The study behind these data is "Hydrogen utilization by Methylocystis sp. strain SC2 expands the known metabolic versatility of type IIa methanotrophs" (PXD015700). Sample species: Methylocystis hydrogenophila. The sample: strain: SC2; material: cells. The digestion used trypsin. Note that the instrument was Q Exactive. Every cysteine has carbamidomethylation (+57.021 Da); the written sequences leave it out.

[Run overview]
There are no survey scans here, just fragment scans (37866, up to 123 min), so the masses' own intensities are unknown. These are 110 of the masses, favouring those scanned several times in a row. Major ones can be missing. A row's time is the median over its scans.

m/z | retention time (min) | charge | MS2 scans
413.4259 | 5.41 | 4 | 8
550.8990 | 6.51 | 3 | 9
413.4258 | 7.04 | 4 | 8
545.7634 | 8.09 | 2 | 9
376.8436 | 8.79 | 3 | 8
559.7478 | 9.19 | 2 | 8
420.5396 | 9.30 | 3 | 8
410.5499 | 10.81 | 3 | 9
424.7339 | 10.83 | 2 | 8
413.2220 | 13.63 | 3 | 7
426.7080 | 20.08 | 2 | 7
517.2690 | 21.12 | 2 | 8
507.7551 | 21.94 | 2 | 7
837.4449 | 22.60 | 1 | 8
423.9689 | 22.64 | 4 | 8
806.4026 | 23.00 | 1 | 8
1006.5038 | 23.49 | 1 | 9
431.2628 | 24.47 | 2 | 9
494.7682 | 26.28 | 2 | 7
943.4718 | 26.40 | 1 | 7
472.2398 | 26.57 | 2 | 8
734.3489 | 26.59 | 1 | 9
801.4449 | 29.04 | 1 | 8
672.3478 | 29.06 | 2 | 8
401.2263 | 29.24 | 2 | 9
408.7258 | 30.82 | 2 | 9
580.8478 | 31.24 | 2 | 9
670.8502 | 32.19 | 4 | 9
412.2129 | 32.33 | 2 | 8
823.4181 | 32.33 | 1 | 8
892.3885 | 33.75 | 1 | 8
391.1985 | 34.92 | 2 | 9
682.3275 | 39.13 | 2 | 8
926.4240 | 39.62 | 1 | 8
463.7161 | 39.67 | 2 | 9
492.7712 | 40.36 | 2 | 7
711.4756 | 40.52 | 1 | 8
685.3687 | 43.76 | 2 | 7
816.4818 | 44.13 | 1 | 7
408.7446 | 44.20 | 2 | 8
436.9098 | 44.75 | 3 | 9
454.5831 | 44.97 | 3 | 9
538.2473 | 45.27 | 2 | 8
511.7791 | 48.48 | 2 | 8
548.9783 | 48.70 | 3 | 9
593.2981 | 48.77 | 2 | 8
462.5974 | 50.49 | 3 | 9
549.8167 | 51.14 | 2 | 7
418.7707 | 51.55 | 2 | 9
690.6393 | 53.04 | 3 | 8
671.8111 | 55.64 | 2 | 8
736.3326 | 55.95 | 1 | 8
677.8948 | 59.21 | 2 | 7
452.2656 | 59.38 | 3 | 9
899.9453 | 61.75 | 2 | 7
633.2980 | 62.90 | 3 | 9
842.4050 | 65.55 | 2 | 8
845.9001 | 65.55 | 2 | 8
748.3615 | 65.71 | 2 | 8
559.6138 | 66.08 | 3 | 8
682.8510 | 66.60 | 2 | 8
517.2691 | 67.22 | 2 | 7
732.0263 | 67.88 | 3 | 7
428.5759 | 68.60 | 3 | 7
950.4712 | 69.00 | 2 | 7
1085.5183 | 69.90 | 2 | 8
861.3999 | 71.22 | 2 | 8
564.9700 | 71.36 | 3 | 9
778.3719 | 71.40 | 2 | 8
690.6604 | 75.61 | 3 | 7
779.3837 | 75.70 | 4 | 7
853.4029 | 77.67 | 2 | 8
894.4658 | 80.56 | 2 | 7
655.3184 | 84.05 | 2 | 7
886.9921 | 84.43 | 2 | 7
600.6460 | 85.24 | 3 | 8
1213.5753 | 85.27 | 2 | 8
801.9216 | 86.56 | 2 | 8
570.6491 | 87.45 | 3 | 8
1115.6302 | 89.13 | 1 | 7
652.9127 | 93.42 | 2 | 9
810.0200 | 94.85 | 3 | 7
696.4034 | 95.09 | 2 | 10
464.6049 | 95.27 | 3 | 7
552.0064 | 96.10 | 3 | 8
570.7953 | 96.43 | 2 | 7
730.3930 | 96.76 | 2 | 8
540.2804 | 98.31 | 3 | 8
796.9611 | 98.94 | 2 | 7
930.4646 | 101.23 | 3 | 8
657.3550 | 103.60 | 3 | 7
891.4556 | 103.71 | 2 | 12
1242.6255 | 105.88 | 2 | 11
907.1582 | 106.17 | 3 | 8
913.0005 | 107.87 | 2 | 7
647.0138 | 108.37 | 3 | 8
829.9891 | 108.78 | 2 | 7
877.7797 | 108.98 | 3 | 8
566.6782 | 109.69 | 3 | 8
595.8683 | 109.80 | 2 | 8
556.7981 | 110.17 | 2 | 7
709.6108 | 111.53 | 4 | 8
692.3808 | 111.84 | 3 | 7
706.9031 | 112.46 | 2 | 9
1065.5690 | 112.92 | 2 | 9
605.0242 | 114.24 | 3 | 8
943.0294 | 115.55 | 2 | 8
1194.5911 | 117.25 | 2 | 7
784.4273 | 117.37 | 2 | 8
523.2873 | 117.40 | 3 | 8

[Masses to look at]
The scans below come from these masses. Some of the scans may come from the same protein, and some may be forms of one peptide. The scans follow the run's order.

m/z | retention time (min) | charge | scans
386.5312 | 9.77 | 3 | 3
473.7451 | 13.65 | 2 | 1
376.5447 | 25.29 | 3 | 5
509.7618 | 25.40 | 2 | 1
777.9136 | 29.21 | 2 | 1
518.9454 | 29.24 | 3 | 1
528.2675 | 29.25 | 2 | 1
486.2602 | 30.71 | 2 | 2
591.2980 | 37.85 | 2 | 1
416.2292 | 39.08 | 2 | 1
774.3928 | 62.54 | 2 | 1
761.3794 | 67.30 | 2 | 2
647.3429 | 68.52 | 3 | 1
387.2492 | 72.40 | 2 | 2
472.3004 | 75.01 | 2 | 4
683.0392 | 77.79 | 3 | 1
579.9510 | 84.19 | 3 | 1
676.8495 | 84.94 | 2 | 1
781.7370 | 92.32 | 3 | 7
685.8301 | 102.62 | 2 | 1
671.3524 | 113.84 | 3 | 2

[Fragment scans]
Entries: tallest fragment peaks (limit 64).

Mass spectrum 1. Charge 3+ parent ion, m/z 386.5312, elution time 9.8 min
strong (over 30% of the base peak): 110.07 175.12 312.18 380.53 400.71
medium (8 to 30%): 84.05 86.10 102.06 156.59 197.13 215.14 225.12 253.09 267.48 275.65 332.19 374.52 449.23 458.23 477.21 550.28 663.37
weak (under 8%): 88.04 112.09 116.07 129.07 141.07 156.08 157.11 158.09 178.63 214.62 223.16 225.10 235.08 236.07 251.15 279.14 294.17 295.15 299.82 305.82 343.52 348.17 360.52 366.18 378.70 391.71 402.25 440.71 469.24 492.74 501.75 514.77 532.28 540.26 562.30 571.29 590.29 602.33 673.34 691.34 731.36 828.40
Rank 1: ELDHITHHR
Certainty: firm, 99%
Source protein: phosphoenolpyruvate--protein phosphotransferase (ptsP, A0A3G8M6V6, Methylocystis rosea)
Fragment assignments:
ion	m/z
y1	175.12
y2	312.18
y2²⁺	156.59
y3²⁺	225.12
y4	550.28
y4²⁺	275.65
y5	663.37
y5²⁺	332.19
y6²⁺	400.71
y6³⁺	267.48
y7²⁺	458.23
y7³⁺	305.82
y8²⁺	514.77
y8³⁺	343.52
y1-H2O	157.11
y1-NH3	158.09
y2-H2O	294.17
y2-NH3	295.15
y4-H2O	532.28
b4-H2O	477.21
b5-H2O	590.29
b6-H2O	691.34
b7-H2O	828.40
a1	102.06
a2	215.14
precursor-H2O³⁺	380.53
int(HI-CO)	223.16
int(DH-CO)	225.10
int(HI)	251.15
int(DH)	253.09
int(LDH)	366.18
Imm-E-H2O	84.05
Imm-L/I	86.10
Imm-D	88.04
Imm-H	110.07
Imm-R-NH3	112.09

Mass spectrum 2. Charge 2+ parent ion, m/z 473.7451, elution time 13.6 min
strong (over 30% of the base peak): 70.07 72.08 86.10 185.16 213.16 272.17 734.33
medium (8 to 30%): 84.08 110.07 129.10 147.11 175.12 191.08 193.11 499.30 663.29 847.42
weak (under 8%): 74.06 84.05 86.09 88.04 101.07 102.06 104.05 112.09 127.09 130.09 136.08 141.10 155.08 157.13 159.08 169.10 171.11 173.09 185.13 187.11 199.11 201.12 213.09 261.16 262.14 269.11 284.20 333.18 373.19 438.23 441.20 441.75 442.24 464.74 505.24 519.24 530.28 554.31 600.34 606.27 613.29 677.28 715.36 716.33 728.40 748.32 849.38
Rank 1: VLAGSGEADK
Certainty: firm, 99%
Source protein: DUF2063 domain-containing protein (EHO51_09555, A0A3G8M5E0, Methylocystis rosea)
Fragment assignments:
ion	m/z
y1	147.11
y2	262.14
y3	333.18
y5	519.24
y6	606.27
y7	663.29
y8	734.33
y9	847.42
b2	213.16
b3	284.20
y1-H2O	129.10
y1-NH3	130.09
a2	185.16
precursor-H2O²⁺	464.74
int(LA-CO)	157.13
int(LA)	185.13
Imm-V	72.08
Imm-E-H2O	84.05
Imm-K-NH3	84.08
Imm-L/I	86.10
Imm-D	88.04
Imm-E	102.06

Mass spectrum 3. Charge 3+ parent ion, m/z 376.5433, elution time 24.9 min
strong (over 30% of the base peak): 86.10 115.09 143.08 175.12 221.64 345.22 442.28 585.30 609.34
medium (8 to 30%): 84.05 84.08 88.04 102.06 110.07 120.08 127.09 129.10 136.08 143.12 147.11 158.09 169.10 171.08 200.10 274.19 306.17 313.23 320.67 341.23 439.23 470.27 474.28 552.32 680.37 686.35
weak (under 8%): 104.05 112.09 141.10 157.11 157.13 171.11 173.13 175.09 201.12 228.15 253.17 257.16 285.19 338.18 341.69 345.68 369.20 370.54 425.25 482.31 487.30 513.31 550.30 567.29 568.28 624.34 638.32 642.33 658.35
Rank 1: RALEDTPAVR
Certainty: firm, 99%
Source protein: Large ribosomal subunit protein uL30 (rpmD, A0A3G8M686, Methylocystis rosea)
Fragment assignments:
ion	m/z
y1	175.12
y2	274.19
y3	345.22
y4	442.28
y4²⁺	221.64
y6	658.35
b2	228.15
b3	341.23
b4	470.27
b5	585.30
b6	686.35
y1-H2O	157.11
y1-NH3	158.09
y2-NH3	257.16
y4-NH3	425.25
y6-H2O²⁺	320.67
b5-H2O	567.29
a3	313.23
precursor-H2O³⁺	370.54
int(PA-CO)	141.10
int(AV-CO)	143.12
int(PA)	169.10
int(AV)	171.11
Imm-E-H2O	84.05
Imm-L/I	86.10
Imm-D	88.04
Imm-E	102.06
Imm-R-NH3	112.09

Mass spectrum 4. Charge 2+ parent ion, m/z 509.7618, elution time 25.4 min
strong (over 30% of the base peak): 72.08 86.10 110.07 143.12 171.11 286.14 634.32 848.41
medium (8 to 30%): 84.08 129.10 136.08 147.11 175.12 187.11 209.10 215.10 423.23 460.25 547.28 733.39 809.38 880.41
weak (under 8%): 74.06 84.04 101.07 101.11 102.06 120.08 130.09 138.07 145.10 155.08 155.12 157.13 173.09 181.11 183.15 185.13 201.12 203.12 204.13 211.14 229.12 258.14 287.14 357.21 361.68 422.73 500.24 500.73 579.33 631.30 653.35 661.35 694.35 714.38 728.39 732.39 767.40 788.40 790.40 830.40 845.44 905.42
Rank 1: AVDVSSGVER
Certainty: firm, 99%
Source protein: N-(5'-phosphoribosyl)anthranilate isomerase (trpF, A0ABX6EHL4, Methylocystis rosea)
Fragment assignments:
ion	m/z
y1	175.12
y4	460.25
y5	547.28
y6	634.32
y7	733.39
y8	848.41
b2	171.11
b3	286.14
y2-NH3	287.14
y8-H2O	830.40
a2	143.12
a3	258.14
int(VS)	187.11
int(VE-CO)	201.12
int(VD)	215.10
int(VE)	229.12
Imm-V	72.08
Imm-E-H2O	84.04
Imm-E	102.06

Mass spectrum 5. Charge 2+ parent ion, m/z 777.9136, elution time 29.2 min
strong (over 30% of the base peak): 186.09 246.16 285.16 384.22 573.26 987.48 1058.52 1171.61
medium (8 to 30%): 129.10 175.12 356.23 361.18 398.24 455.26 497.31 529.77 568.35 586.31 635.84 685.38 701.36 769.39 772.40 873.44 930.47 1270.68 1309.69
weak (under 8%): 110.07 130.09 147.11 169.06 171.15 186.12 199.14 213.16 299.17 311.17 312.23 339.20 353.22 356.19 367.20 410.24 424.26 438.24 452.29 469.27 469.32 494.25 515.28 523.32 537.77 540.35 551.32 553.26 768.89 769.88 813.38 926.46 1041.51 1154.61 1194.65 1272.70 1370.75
Rank 1: GQVVLAGGTAKPDDAR
Certainty: firm, 99%
Source protein: DUF1794 domain-containing protein (EHO51_00285, A0A3G8M8V8, Methylocystis rosea)
Fragment assignments:
ion	m/z
y1	175.12
y2	246.16
y3	361.18
y5	573.26
y6	701.36
y7	772.40
y8	873.44
y9	930.47
y10	987.48
y10²⁺	494.25
y11	1058.52
y11²⁺	529.77
y12	1171.61
y12²⁺	586.31
y13	1270.68
y13²⁺	635.84
y14²⁺	685.38
b2	186.09
b3	285.16
b4	384.22
b5	497.31
b6	568.35
b13	1194.65
b14	1309.69
b2-NH3	169.06
b4-NH3	367.20
b6-NH3	551.32
a4	356.23
a6	540.35
int(VV-CO)	171.15
int(VV)	199.14
int(VL)	213.16
int(LAGG)	299.17
int(VVL)	312.23
int(TAKP)	398.24

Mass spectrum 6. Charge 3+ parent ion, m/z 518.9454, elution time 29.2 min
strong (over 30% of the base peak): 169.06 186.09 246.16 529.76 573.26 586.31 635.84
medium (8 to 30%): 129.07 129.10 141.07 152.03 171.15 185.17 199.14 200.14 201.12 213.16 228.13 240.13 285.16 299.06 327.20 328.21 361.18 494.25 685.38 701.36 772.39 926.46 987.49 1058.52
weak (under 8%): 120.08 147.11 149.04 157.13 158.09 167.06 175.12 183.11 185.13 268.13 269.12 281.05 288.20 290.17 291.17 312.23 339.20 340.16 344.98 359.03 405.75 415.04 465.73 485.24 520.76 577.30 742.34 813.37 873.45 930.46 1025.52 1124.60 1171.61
Same neutral mass as scan 5, at another charge and at about the same time. Recurring here: that scan's y10, y10²⁺, y11, y11²⁺, y12, y12²⁺, y13²⁺ and y14²⁺.
Rank 1: GQVVLAGGTAKPDDAR
Certainty: firm, 99%
Source protein: DUF1794 domain-containing protein (EHO51_00285, A0A3G8M8V8, Methylocystis rosea)
Fragment assignments:
ion	m/z
y1	175.12
y2	246.16
y3	361.18
y5	573.26
y6	701.36
y7	772.39
y8	873.45
y9	930.46
y9²⁺	465.73
y10	987.49
y10²⁺	494.25
y11	1058.52
y11²⁺	529.76
y12	1171.61
y12²⁺	586.31
y13²⁺	635.84
y14²⁺	685.38
b2	186.09
b3	285.16
y10-H2O²⁺	485.24
y11-H2O²⁺	520.76
y12-H2O²⁺	577.30
b2-NH3	169.06
b3-NH3	268.13
a2	158.09
int(AG)	129.07
int(LA-CO)	157.13
int(VV-CO)	171.15
int(LA)	185.13
int(VL-CO)	185.17
int(VV)	199.14
int(AK)	200.14
int(VL)	213.16
int(QV)	228.13
int(VVL)	312.23
int(QVV)	327.20

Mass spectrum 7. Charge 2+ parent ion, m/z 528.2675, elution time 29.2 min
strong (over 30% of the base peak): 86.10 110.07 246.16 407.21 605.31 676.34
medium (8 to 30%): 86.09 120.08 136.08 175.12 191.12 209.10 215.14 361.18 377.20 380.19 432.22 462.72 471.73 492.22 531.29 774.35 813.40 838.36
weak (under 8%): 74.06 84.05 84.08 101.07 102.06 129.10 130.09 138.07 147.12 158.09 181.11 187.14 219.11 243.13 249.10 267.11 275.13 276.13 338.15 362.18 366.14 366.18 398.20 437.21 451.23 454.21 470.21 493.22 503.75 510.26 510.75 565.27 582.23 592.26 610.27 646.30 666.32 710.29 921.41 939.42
Rank 1: LEHAIDAMR
Certainty: firm, 99%
Source protein: phosphoenolpyruvate--protein phosphotransferase (ptsP, A0A3G8M6V6, Methylocystis rosea)
Fragment assignments:
ion	m/z
y1	175.12
y3	377.20
y4	492.22
y5	605.31
y6	676.34
y7	813.40
y7²⁺	407.21
y8²⁺	471.73
b2	243.13
b3	380.19
b4	451.23
y1-NH3	158.09
y7-H2O²⁺	398.20
y8-H2O²⁺	462.72
b3-H2O	362.18
a2	215.14
int(HA-CO)	181.11
int(HA)	209.10
int(EH-H2O)	249.10
int(EH)	267.11
int(EHA)	338.15
int(HAID)	437.21
Imm-H	110.07

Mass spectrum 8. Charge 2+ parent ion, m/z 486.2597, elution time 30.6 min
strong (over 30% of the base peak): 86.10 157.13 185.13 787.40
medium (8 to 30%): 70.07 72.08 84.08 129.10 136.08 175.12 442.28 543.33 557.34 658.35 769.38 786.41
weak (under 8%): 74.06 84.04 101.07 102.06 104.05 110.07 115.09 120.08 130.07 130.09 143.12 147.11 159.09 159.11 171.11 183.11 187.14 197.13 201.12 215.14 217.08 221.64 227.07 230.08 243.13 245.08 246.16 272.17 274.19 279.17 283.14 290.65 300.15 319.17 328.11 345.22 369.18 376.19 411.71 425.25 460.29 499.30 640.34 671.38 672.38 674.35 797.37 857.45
Relative to scan 3, this peptide measures about 156.10 Da lighter. Shared peaks include that scan's y1, y2, y3, y4, y4²⁺ and y6. Shifted by that mass: scan 3's b3 to 185.13 (b2 here).
Rank 1: ALEDTPAVR
Certainty: firm, 99%
Source protein: Large ribosomal subunit protein uL30 (rpmD, A0A3G8M686, Methylocystis rosea)
Fragment assignments:
ion	m/z
y1	175.12
y2	274.19
y3	345.22
y4	442.28
y4²⁺	221.64
y5	543.33
y5²⁺	272.17
y6	658.35
y7	787.40
b2	185.13
y4-NH3	425.25
y6-H2O	640.34
y7-H2O	769.38
a2	157.13
int(AV-CO)	143.12
int(AV)	171.11
int(LE-CO)	215.14
int(DT)	217.08
int(ED-H2O)	227.07
int(LE)	243.13
int(ED)	245.08
Imm-P	70.07
Imm-V	72.08
Imm-T	74.06
Imm-E-H2O	84.04
Imm-L/I	86.10
Imm-E	102.06
Likely co-fragmented peptide: LADNPTLAR (2+, m/z 485.77): y2 246.16, b3 300.15, y4 460.29, y5 557.34, y6 671.38, y7 786.41, y8 857.45

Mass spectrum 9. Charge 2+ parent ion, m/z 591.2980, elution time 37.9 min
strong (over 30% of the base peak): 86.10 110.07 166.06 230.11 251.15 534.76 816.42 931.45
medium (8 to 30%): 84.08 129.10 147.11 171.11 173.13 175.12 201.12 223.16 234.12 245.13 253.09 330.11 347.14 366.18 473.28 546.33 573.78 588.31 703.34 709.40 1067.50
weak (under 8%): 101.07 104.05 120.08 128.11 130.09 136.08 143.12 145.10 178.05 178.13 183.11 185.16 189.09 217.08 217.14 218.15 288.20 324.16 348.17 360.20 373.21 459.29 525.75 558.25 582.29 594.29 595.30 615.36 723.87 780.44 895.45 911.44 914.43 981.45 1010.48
Rank 1: LHDLDDIANR
Certainty: firm, 99%
Source protein: phosphoenolpyruvate--protein phosphotransferase (ptsP, A0A3G8M6V6, Methylocystis rosea)
Fragment assignments:
ion	m/z
y1	175.12
y3	360.20
y4	473.28
y5	588.31
y6	703.34
y7	816.42
y8	931.45
y9²⁺	534.76
b2	251.15
b3	366.18
b5	594.29
y9-H2O²⁺	525.75
b3-H2O	348.17
a2	223.16
precursor-H2O²⁺	582.29
int(HD)	253.09
Imm-L/I	86.10
Imm-H	110.07

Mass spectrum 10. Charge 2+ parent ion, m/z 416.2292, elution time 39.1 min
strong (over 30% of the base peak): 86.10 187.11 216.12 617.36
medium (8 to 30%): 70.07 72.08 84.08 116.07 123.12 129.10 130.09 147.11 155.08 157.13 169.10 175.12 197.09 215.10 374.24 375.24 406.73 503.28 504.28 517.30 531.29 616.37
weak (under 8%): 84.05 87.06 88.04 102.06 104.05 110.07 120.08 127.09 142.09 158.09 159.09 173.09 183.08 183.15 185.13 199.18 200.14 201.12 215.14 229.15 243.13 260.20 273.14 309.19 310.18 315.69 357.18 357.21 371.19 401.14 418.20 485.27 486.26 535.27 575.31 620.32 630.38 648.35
Rank 1: DVLETVR
Certainty: good, 85%
Also possible: other [speculative, 15%]
Source protein: phosphoenolpyruvate--protein phosphotransferase (ptsP, A0A3G8M6V6, Methylocystis rosea)
Fragment assignments:
ion	m/z
y1	175.12
y3	375.24
y4	504.28
y5	617.36
y5²⁺	309.19
b2	215.10
y1-NH3	158.09
y4-H2O	486.26
b2-H2O	197.09
b3-H2O	310.18
a1	88.04
a2	187.11
int(TV)	201.12
int(LE)	243.13
Imm-V	72.08
Imm-E-H2O	84.05
Imm-L/I	86.10
Imm-E	102.06

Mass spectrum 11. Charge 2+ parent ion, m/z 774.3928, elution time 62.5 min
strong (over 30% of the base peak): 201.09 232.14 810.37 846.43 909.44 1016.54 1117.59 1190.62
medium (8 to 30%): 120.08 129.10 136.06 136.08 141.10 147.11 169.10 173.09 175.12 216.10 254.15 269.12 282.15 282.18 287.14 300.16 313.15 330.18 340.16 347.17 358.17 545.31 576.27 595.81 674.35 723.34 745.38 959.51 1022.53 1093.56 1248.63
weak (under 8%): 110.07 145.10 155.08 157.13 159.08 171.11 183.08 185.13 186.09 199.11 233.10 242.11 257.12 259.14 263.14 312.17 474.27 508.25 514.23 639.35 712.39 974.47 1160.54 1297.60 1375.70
Rank 1: EAVMTGLTAEAAVER
Certainty: firm, 99%
Source protein: phosphoenolpyruvate--protein phosphotransferase (ptsP, A0A3G8M6V6, Methylocystis rosea)
Fragment assignments:
ion	m/z
y1	175.12
y4	474.27
y5	545.31
y6	674.35
y7	745.38
y8	846.43
y9	959.51
y10	1016.54
y11	1117.59
y12	1248.63
b2	201.09
b3	300.16
y2-NH3	287.14
b2-H2O	183.08
b3-H2O	282.15
b5-H2O	514.23
a2	173.09

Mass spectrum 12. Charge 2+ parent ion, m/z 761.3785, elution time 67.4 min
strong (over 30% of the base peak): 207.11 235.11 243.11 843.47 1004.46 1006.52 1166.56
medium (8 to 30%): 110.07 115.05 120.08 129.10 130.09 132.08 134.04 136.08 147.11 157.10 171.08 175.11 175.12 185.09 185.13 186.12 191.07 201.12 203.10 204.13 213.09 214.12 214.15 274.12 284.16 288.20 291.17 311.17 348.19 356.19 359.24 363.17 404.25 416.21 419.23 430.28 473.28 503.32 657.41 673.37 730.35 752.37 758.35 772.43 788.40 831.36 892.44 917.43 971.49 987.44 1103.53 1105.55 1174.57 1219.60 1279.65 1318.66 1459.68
Rank 1: GGQLCYADNIAALR
Certainty: firm, 99%
Source protein: Ribulose-phosphate 3-epimerase (rpe, A0A3G8M050, Methylocystis rosea)
Fragment assignments:
ion	m/z
y1	175.12
y2	288.20
y3	359.24
y4	430.28
y6	657.41
y7	772.43
y8	843.47
y9	1006.52
y10	1166.56
y11	1279.65
b2	115.05
b3	243.11
b4	356.19
precursor-H2O²⁺	752.37
Imm-Y	136.08

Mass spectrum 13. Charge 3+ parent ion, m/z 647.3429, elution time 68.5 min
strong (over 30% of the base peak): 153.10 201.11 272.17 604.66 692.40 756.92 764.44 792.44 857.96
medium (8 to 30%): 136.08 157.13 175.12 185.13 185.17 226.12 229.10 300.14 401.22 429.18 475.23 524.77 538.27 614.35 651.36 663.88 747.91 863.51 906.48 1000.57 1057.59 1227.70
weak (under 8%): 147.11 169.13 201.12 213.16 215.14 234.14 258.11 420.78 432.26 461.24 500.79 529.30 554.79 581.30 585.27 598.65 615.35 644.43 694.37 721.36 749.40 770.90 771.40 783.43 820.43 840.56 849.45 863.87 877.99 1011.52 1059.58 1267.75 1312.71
Rank 1: GAPMAEGVGLGHVLLHEPR
Certainty: firm, 99%
Source protein: phosphoenolpyruvate--protein phosphotransferase (ptsP, A0A3G8M6V6, Methylocystis rosea)
Fragment assignments:
ion	m/z
y1	175.12
y2	272.17
y3	401.22
y4	538.27
y5	651.36
y6	764.44
y7	863.51
y7²⁺	432.26
y8	1000.57
y8²⁺	500.79
y9	1057.59
y9²⁺	529.30
y11	1227.70
y11²⁺	614.35
y12²⁺	663.88
y13²⁺	692.40
y14²⁺	756.92
y15²⁺	792.44
y16²⁺	857.96
y17²⁺	906.48
y17³⁺	604.66
b3	226.12
y14-H2O²⁺	747.91
y15-H2O²⁺	783.43
y16-NH3²⁺	849.45
int(VL-CO)	185.17
int(PM-CO)	201.11
int(VL)	213.16
int(PM)	229.10
int(AEG)	258.11
int(APM)	300.14
int(PMAE)	429.18
int(PMAEGV)	585.27

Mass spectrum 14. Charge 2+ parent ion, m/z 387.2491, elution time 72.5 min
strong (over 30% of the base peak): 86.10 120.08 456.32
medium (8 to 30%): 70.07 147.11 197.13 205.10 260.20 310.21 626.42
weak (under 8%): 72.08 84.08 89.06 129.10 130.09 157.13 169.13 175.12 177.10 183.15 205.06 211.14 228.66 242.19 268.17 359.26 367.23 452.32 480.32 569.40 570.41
Rank 1: FGLPVIK
Certainty: firm, 99%
Source protein: N-(5'-phosphoribosyl)anthranilate isomerase (trpF, A0ABX6EHL4, Methylocystis rosea)
Fragment assignments:
ion	m/z
y1	147.11
y2	260.20
y3	359.26
y4	456.32
y4²⁺	228.66
y5	569.40
y6	626.42
b2	205.10
y1-H2O	129.10
y1-NH3	130.09
y2-H2O	242.19
a2	177.10
int(PV-CO)	169.13
int(LP-CO)	183.15
int(PV)	197.13
int(LP)	211.14
int(GLP)	268.17
int(LPV)	310.21
int(GLPV)	367.23
Imm-P	70.07
Imm-V	72.08
Imm-K-NH3	84.08
Imm-L/I	86.10
Imm-F	120.08

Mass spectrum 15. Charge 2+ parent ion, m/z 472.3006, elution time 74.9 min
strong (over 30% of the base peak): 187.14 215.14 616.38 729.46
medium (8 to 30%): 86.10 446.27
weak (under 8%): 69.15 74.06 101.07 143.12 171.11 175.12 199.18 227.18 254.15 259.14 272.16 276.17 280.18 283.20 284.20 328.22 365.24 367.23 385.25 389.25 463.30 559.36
Rank 1: TLLGLGLTR
Certainty: firm, 99%
Source protein: Large ribosomal subunit protein uL30 (rpmD, A0A3G8M686, Methylocystis rosea)
Fragment assignments:
ion	m/z
y1	175.12
y2	276.17
y3	389.25
y4	446.27
y5	559.36
y5²⁺	280.18
y6	616.38
y7	729.46
y7²⁺	365.24
b2	215.14
b3	328.22
b4	385.25
y2-NH3	259.14
b4-H2O	367.23
a1	74.06
a2	187.14
precursor-H2O²⁺	463.30
int(LG-CO)	143.12
int(LG)	171.11
int(LL-CO)	199.18
int(LL)	227.18
int(GLT-H2O)	254.15
int(GLT)	272.16
int(LLG)	284.20
Imm-L/I	86.10

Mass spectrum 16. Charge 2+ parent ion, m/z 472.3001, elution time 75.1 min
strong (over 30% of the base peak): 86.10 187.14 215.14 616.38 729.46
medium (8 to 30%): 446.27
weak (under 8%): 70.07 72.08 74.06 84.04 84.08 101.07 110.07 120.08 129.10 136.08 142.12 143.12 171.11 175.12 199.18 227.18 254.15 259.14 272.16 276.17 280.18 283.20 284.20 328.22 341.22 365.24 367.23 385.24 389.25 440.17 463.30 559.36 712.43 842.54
The same precursor as scan 15 and at about the same time. Recurring here: scan 15's y2, y3, y4, y5, y5²⁺, y6, y7 and y7²⁺.
Rank 1: TLLGLGLTR
Certainty: firm, 99%
Source protein: Large ribosomal subunit protein uL30 (rpmD, A0A3G8M686, Methylocystis rosea)
Fragment assignments:
ion	m/z
y1	175.12
y2	276.17
y3	389.25
y4	446.27
y5	559.36
y5²⁺	280.18
y6	616.38
y7	729.46
y7²⁺	365.24
y8	842.54
b2	215.14
b3	328.22
b4	385.24
y2-NH3	259.14
y7-NH3	712.43
b4-H2O	367.23
a1	74.06
a2	187.14
precursor-H2O²⁺	463.30
int(LG-CO)	143.12
int(LG)	171.11
int(LL-CO)	199.18
int(LL)	227.18
int(GLT-H2O)	254.15
int(GLT)	272.16
int(LLG)	284.20
int(LGLG)	341.22
Imm-L/I	86.10

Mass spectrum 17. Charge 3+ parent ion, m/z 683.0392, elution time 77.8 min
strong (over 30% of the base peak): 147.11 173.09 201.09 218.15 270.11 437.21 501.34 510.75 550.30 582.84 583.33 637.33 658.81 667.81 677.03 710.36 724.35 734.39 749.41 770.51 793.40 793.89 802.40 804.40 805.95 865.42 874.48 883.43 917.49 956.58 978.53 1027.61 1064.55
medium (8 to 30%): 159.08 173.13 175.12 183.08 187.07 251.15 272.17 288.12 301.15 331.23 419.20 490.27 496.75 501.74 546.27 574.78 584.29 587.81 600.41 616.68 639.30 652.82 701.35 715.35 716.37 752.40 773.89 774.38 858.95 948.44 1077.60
Rank 1: EAVHLTTMHAGEGLVGLIAK
Certainty: firm, 99%
Source protein: phosphoenolpyruvate--protein phosphotransferase (ptsP, A0A3G8M6V6, Methylocystis rosea)
Fragment assignments:
ion	m/z
y1	147.11
y2	218.15
y3	331.23
y5	501.34
y6	600.41
y8	770.51
y10	956.58
y11	1027.61
y12²⁺	582.84
y15²⁺	749.41
y16²⁺	805.95
y17²⁺	874.48
y17³⁺	583.33
b2	201.09
b4	437.21
b5	550.30
b7	752.40
b8	883.43
b9²⁺	510.75
b10²⁺	546.27
b11²⁺	574.78
b12²⁺	639.30
b13²⁺	667.81
b14²⁺	724.35
b15²⁺	773.89
b16²⁺	802.40
b17²⁺	858.95
b2-H2O	183.08
b4-H2O	419.20
b7-H2O	734.39
b8-H2O	865.42
b9-H2O²⁺	501.74
b13-H2O²⁺	658.81
b14-H2O²⁺	715.35
b16-H2O²⁺	793.40
a2	173.09
precursor-H2O³⁺	677.03
int(GE-CO)	159.08
int(GE)	187.07
int(HL)	251.15
b15²⁺ isotope	774.38
b16-H2O²⁺ isotope	793.89

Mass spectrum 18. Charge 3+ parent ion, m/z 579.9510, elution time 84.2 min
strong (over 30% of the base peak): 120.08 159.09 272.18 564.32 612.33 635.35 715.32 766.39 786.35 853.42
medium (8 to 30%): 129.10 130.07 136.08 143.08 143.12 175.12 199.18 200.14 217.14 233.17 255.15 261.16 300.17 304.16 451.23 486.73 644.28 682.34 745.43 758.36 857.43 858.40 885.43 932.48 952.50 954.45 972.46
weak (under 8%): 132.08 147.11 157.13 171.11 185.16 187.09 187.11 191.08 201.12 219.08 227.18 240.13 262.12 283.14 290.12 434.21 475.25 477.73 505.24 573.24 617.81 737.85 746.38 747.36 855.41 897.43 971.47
Rank 1: WRDDVAAASMALFER
Certainty: firm, 99%
Source protein: DUF2063 domain-containing protein (EHO51_09555, A0A3G8M5E0, Methylocystis rosea)
Fragment assignments:
ion	m/z
y1	175.12
y2	304.16
y3	451.23
y4	564.32
y5	635.35
y6	766.39
y7	853.42
b4	573.24
b8	885.43
b9	972.46
b9²⁺	486.73
y3-NH3	434.21
b9-H2O	954.45
b9-H2O²⁺	477.73
a8	857.43
int(ASM)	290.12
Imm-F	120.08
Imm-W	159.09

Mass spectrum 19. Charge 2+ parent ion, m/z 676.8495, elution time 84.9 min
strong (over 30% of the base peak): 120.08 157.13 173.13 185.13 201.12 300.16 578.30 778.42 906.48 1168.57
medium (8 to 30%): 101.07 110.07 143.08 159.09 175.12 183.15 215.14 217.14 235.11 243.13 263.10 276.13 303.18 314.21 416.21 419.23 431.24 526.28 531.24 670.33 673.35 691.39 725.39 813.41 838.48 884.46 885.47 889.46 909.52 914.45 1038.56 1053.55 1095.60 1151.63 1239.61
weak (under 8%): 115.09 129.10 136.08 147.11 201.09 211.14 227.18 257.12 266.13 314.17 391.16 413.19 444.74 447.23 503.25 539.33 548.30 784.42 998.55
Rank 1: LADFQSLFQQR
Certainty: firm, 99%
Source protein: DUF2063 domain-containing protein (EHO51_09555, A0A3G8M5E0, Methylocystis rosea)
Fragment assignments:
ion	m/z
y1	175.12
y2	303.18
y3	431.24
y4	578.30
y5	691.39
y6	778.42
y7	906.48
y8	1053.55
y9	1168.57
y10	1239.61
b2	185.13
b3	300.16
b4	447.23
y7-NH3	889.46
y7-H2O²⁺	444.74
a2	157.13
a4	419.23
int(SL-CO)	173.13
int(SL)	201.12
int(DF-CO)	235.11
int(QQ)	257.12
int(DF)	263.10
int(FQ)	276.13
int(DFQ)	391.16
Imm-Q	101.07
Imm-F	120.08

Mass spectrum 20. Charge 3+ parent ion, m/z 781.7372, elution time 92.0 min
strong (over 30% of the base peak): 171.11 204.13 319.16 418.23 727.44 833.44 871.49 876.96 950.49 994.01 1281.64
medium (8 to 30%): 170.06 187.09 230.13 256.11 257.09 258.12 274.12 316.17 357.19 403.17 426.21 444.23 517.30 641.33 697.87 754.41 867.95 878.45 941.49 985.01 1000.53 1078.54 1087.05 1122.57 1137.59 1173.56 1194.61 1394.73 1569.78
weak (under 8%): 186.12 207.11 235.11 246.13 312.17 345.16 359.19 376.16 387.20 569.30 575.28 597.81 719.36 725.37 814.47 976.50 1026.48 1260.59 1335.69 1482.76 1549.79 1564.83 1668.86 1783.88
Rank 1: no confident match

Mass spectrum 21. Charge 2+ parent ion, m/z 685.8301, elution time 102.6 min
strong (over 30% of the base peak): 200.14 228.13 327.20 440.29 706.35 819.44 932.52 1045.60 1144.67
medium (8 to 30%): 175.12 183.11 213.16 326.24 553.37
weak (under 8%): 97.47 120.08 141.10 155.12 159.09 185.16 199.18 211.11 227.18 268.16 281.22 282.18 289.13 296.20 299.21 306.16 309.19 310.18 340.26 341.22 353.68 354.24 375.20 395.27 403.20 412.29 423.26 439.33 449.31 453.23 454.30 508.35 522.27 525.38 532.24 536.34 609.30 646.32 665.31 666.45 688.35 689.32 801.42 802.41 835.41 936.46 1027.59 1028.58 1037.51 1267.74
Rank 1: WFTTGLPDFMR
Certainty: firm, 98%
Source protein: DUF2063 domain-containing protein (EHO51_09555, A0A3G8M5E0, Methylocystis rosea)
Fragment assignments:
ion	m/z
y1	175.12
y2	306.16
y3	453.23
y5	665.31
y7	835.41
y8	936.46
y9	1037.51
b6	706.35
y2-NH3	289.13
b6-H2O	688.35
Imm-F	120.08
Imm-W	159.09
Likely co-fragmented peptide: NIVLIIPSFAER (2+, m/z 686.40): b2 228.13, b3 327.20, y3 375.20, b4 440.29, y4 522.27, b5 553.37, y5 609.30, b6 666.45, y7 819.44, y8 932.52, y9 1045.60, y10 1144.67

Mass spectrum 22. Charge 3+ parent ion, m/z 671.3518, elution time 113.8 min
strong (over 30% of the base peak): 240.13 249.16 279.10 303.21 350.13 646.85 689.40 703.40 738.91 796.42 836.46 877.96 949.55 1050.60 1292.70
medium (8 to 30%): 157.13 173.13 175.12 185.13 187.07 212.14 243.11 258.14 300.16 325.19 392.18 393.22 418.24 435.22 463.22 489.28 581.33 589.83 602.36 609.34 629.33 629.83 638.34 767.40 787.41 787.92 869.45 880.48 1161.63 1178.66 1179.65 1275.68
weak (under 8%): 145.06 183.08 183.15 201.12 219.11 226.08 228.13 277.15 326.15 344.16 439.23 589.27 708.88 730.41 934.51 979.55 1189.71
Rank 1: no reliable match

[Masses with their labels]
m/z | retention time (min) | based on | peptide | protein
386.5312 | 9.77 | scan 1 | ELDHITHHR | ptsP
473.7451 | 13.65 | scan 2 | VLAGSGEADK | DUF2063 domain-containing protein (A0A3G8M5E0)
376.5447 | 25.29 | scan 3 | RALEDTPAVR | rpmD
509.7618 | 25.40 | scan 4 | AVDVSSGVER | trpF
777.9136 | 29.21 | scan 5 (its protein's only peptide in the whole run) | GQVVLAGGTAKPDDAR | DUF1794 domain-containing protein (A0A3G8M8V8) (rests on one peptide)
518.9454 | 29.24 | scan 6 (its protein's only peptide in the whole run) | GQVVLAGGTAKPDDAR | DUF1794 domain-containing protein (A0A3G8M8V8) (rests on one peptide)
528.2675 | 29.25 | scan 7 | LEHAIDAMR | ptsP
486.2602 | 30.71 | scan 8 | ALEDTPAVR | rpmD
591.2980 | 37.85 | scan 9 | LHDLDDIANR | ptsP
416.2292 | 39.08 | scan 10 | DVLETVR | ptsP
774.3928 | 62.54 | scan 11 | EAVMTGLTAEAAVER | ptsP
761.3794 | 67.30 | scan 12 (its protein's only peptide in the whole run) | GGQLCYADNIAALR | rpe (rests on one peptide)
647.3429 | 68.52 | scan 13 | GAPMAEGVGLGHVLLHEPR | ptsP
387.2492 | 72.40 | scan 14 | FGLPVIK | trpF
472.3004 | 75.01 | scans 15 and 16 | TLLGLGLTR | rpmD
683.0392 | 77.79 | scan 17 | EAVHLTTMHAGEGLVGLIAK | ptsP
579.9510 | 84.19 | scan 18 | WRDDVAAASMALFER | DUF2063 domain-containing protein (A0A3G8M5E0)
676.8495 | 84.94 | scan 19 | LADFQSLFQQR | DUF2063 domain-containing protein (A0A3G8M5E0)
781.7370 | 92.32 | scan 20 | not assigned | -
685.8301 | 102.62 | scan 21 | WFTTGLPDFMR | DUF2063 domain-containing protein (A0A3G8M5E0)
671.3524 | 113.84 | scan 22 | not assigned | -

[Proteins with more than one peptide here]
- Scans 1, 7, 9, 10, 11, 13 and 17: 7 peptides of phosphoenolpyruvate--protein phosphotransferase (ptsP, A0A3G8M6V6, Methylocystis rosea). These scans cover residues 67-86, 184-202, 220-228, 248-254, 268-282, 303-312 and 586-594 of its 754 residues.
- Scans 2, 18, 19 and 21: 4 peptides of DUF2063 domain-containing protein (EHO51_09555, A0A3G8M5E0, Methylocystis rosea). These scans cover residues 3-23, 93-103 and 108-122 of its 279 residues.
- Scans 3, 8, 15 and 16: 3 peptides of Large ribosomal subunit protein uL30 (rpmD, A0A3G8M686, Methylocystis rosea). These scans cover residues 26-34 and 39-48 of its 69 residues.
- Scans 4 and 14: 2 peptides of N-(5'-phosphoribosyl)anthranilate isomerase (trpF, A0ABX6EHL4, Methylocystis rosea). These scans cover residues 108-114 and 192-201 of its 221 residues.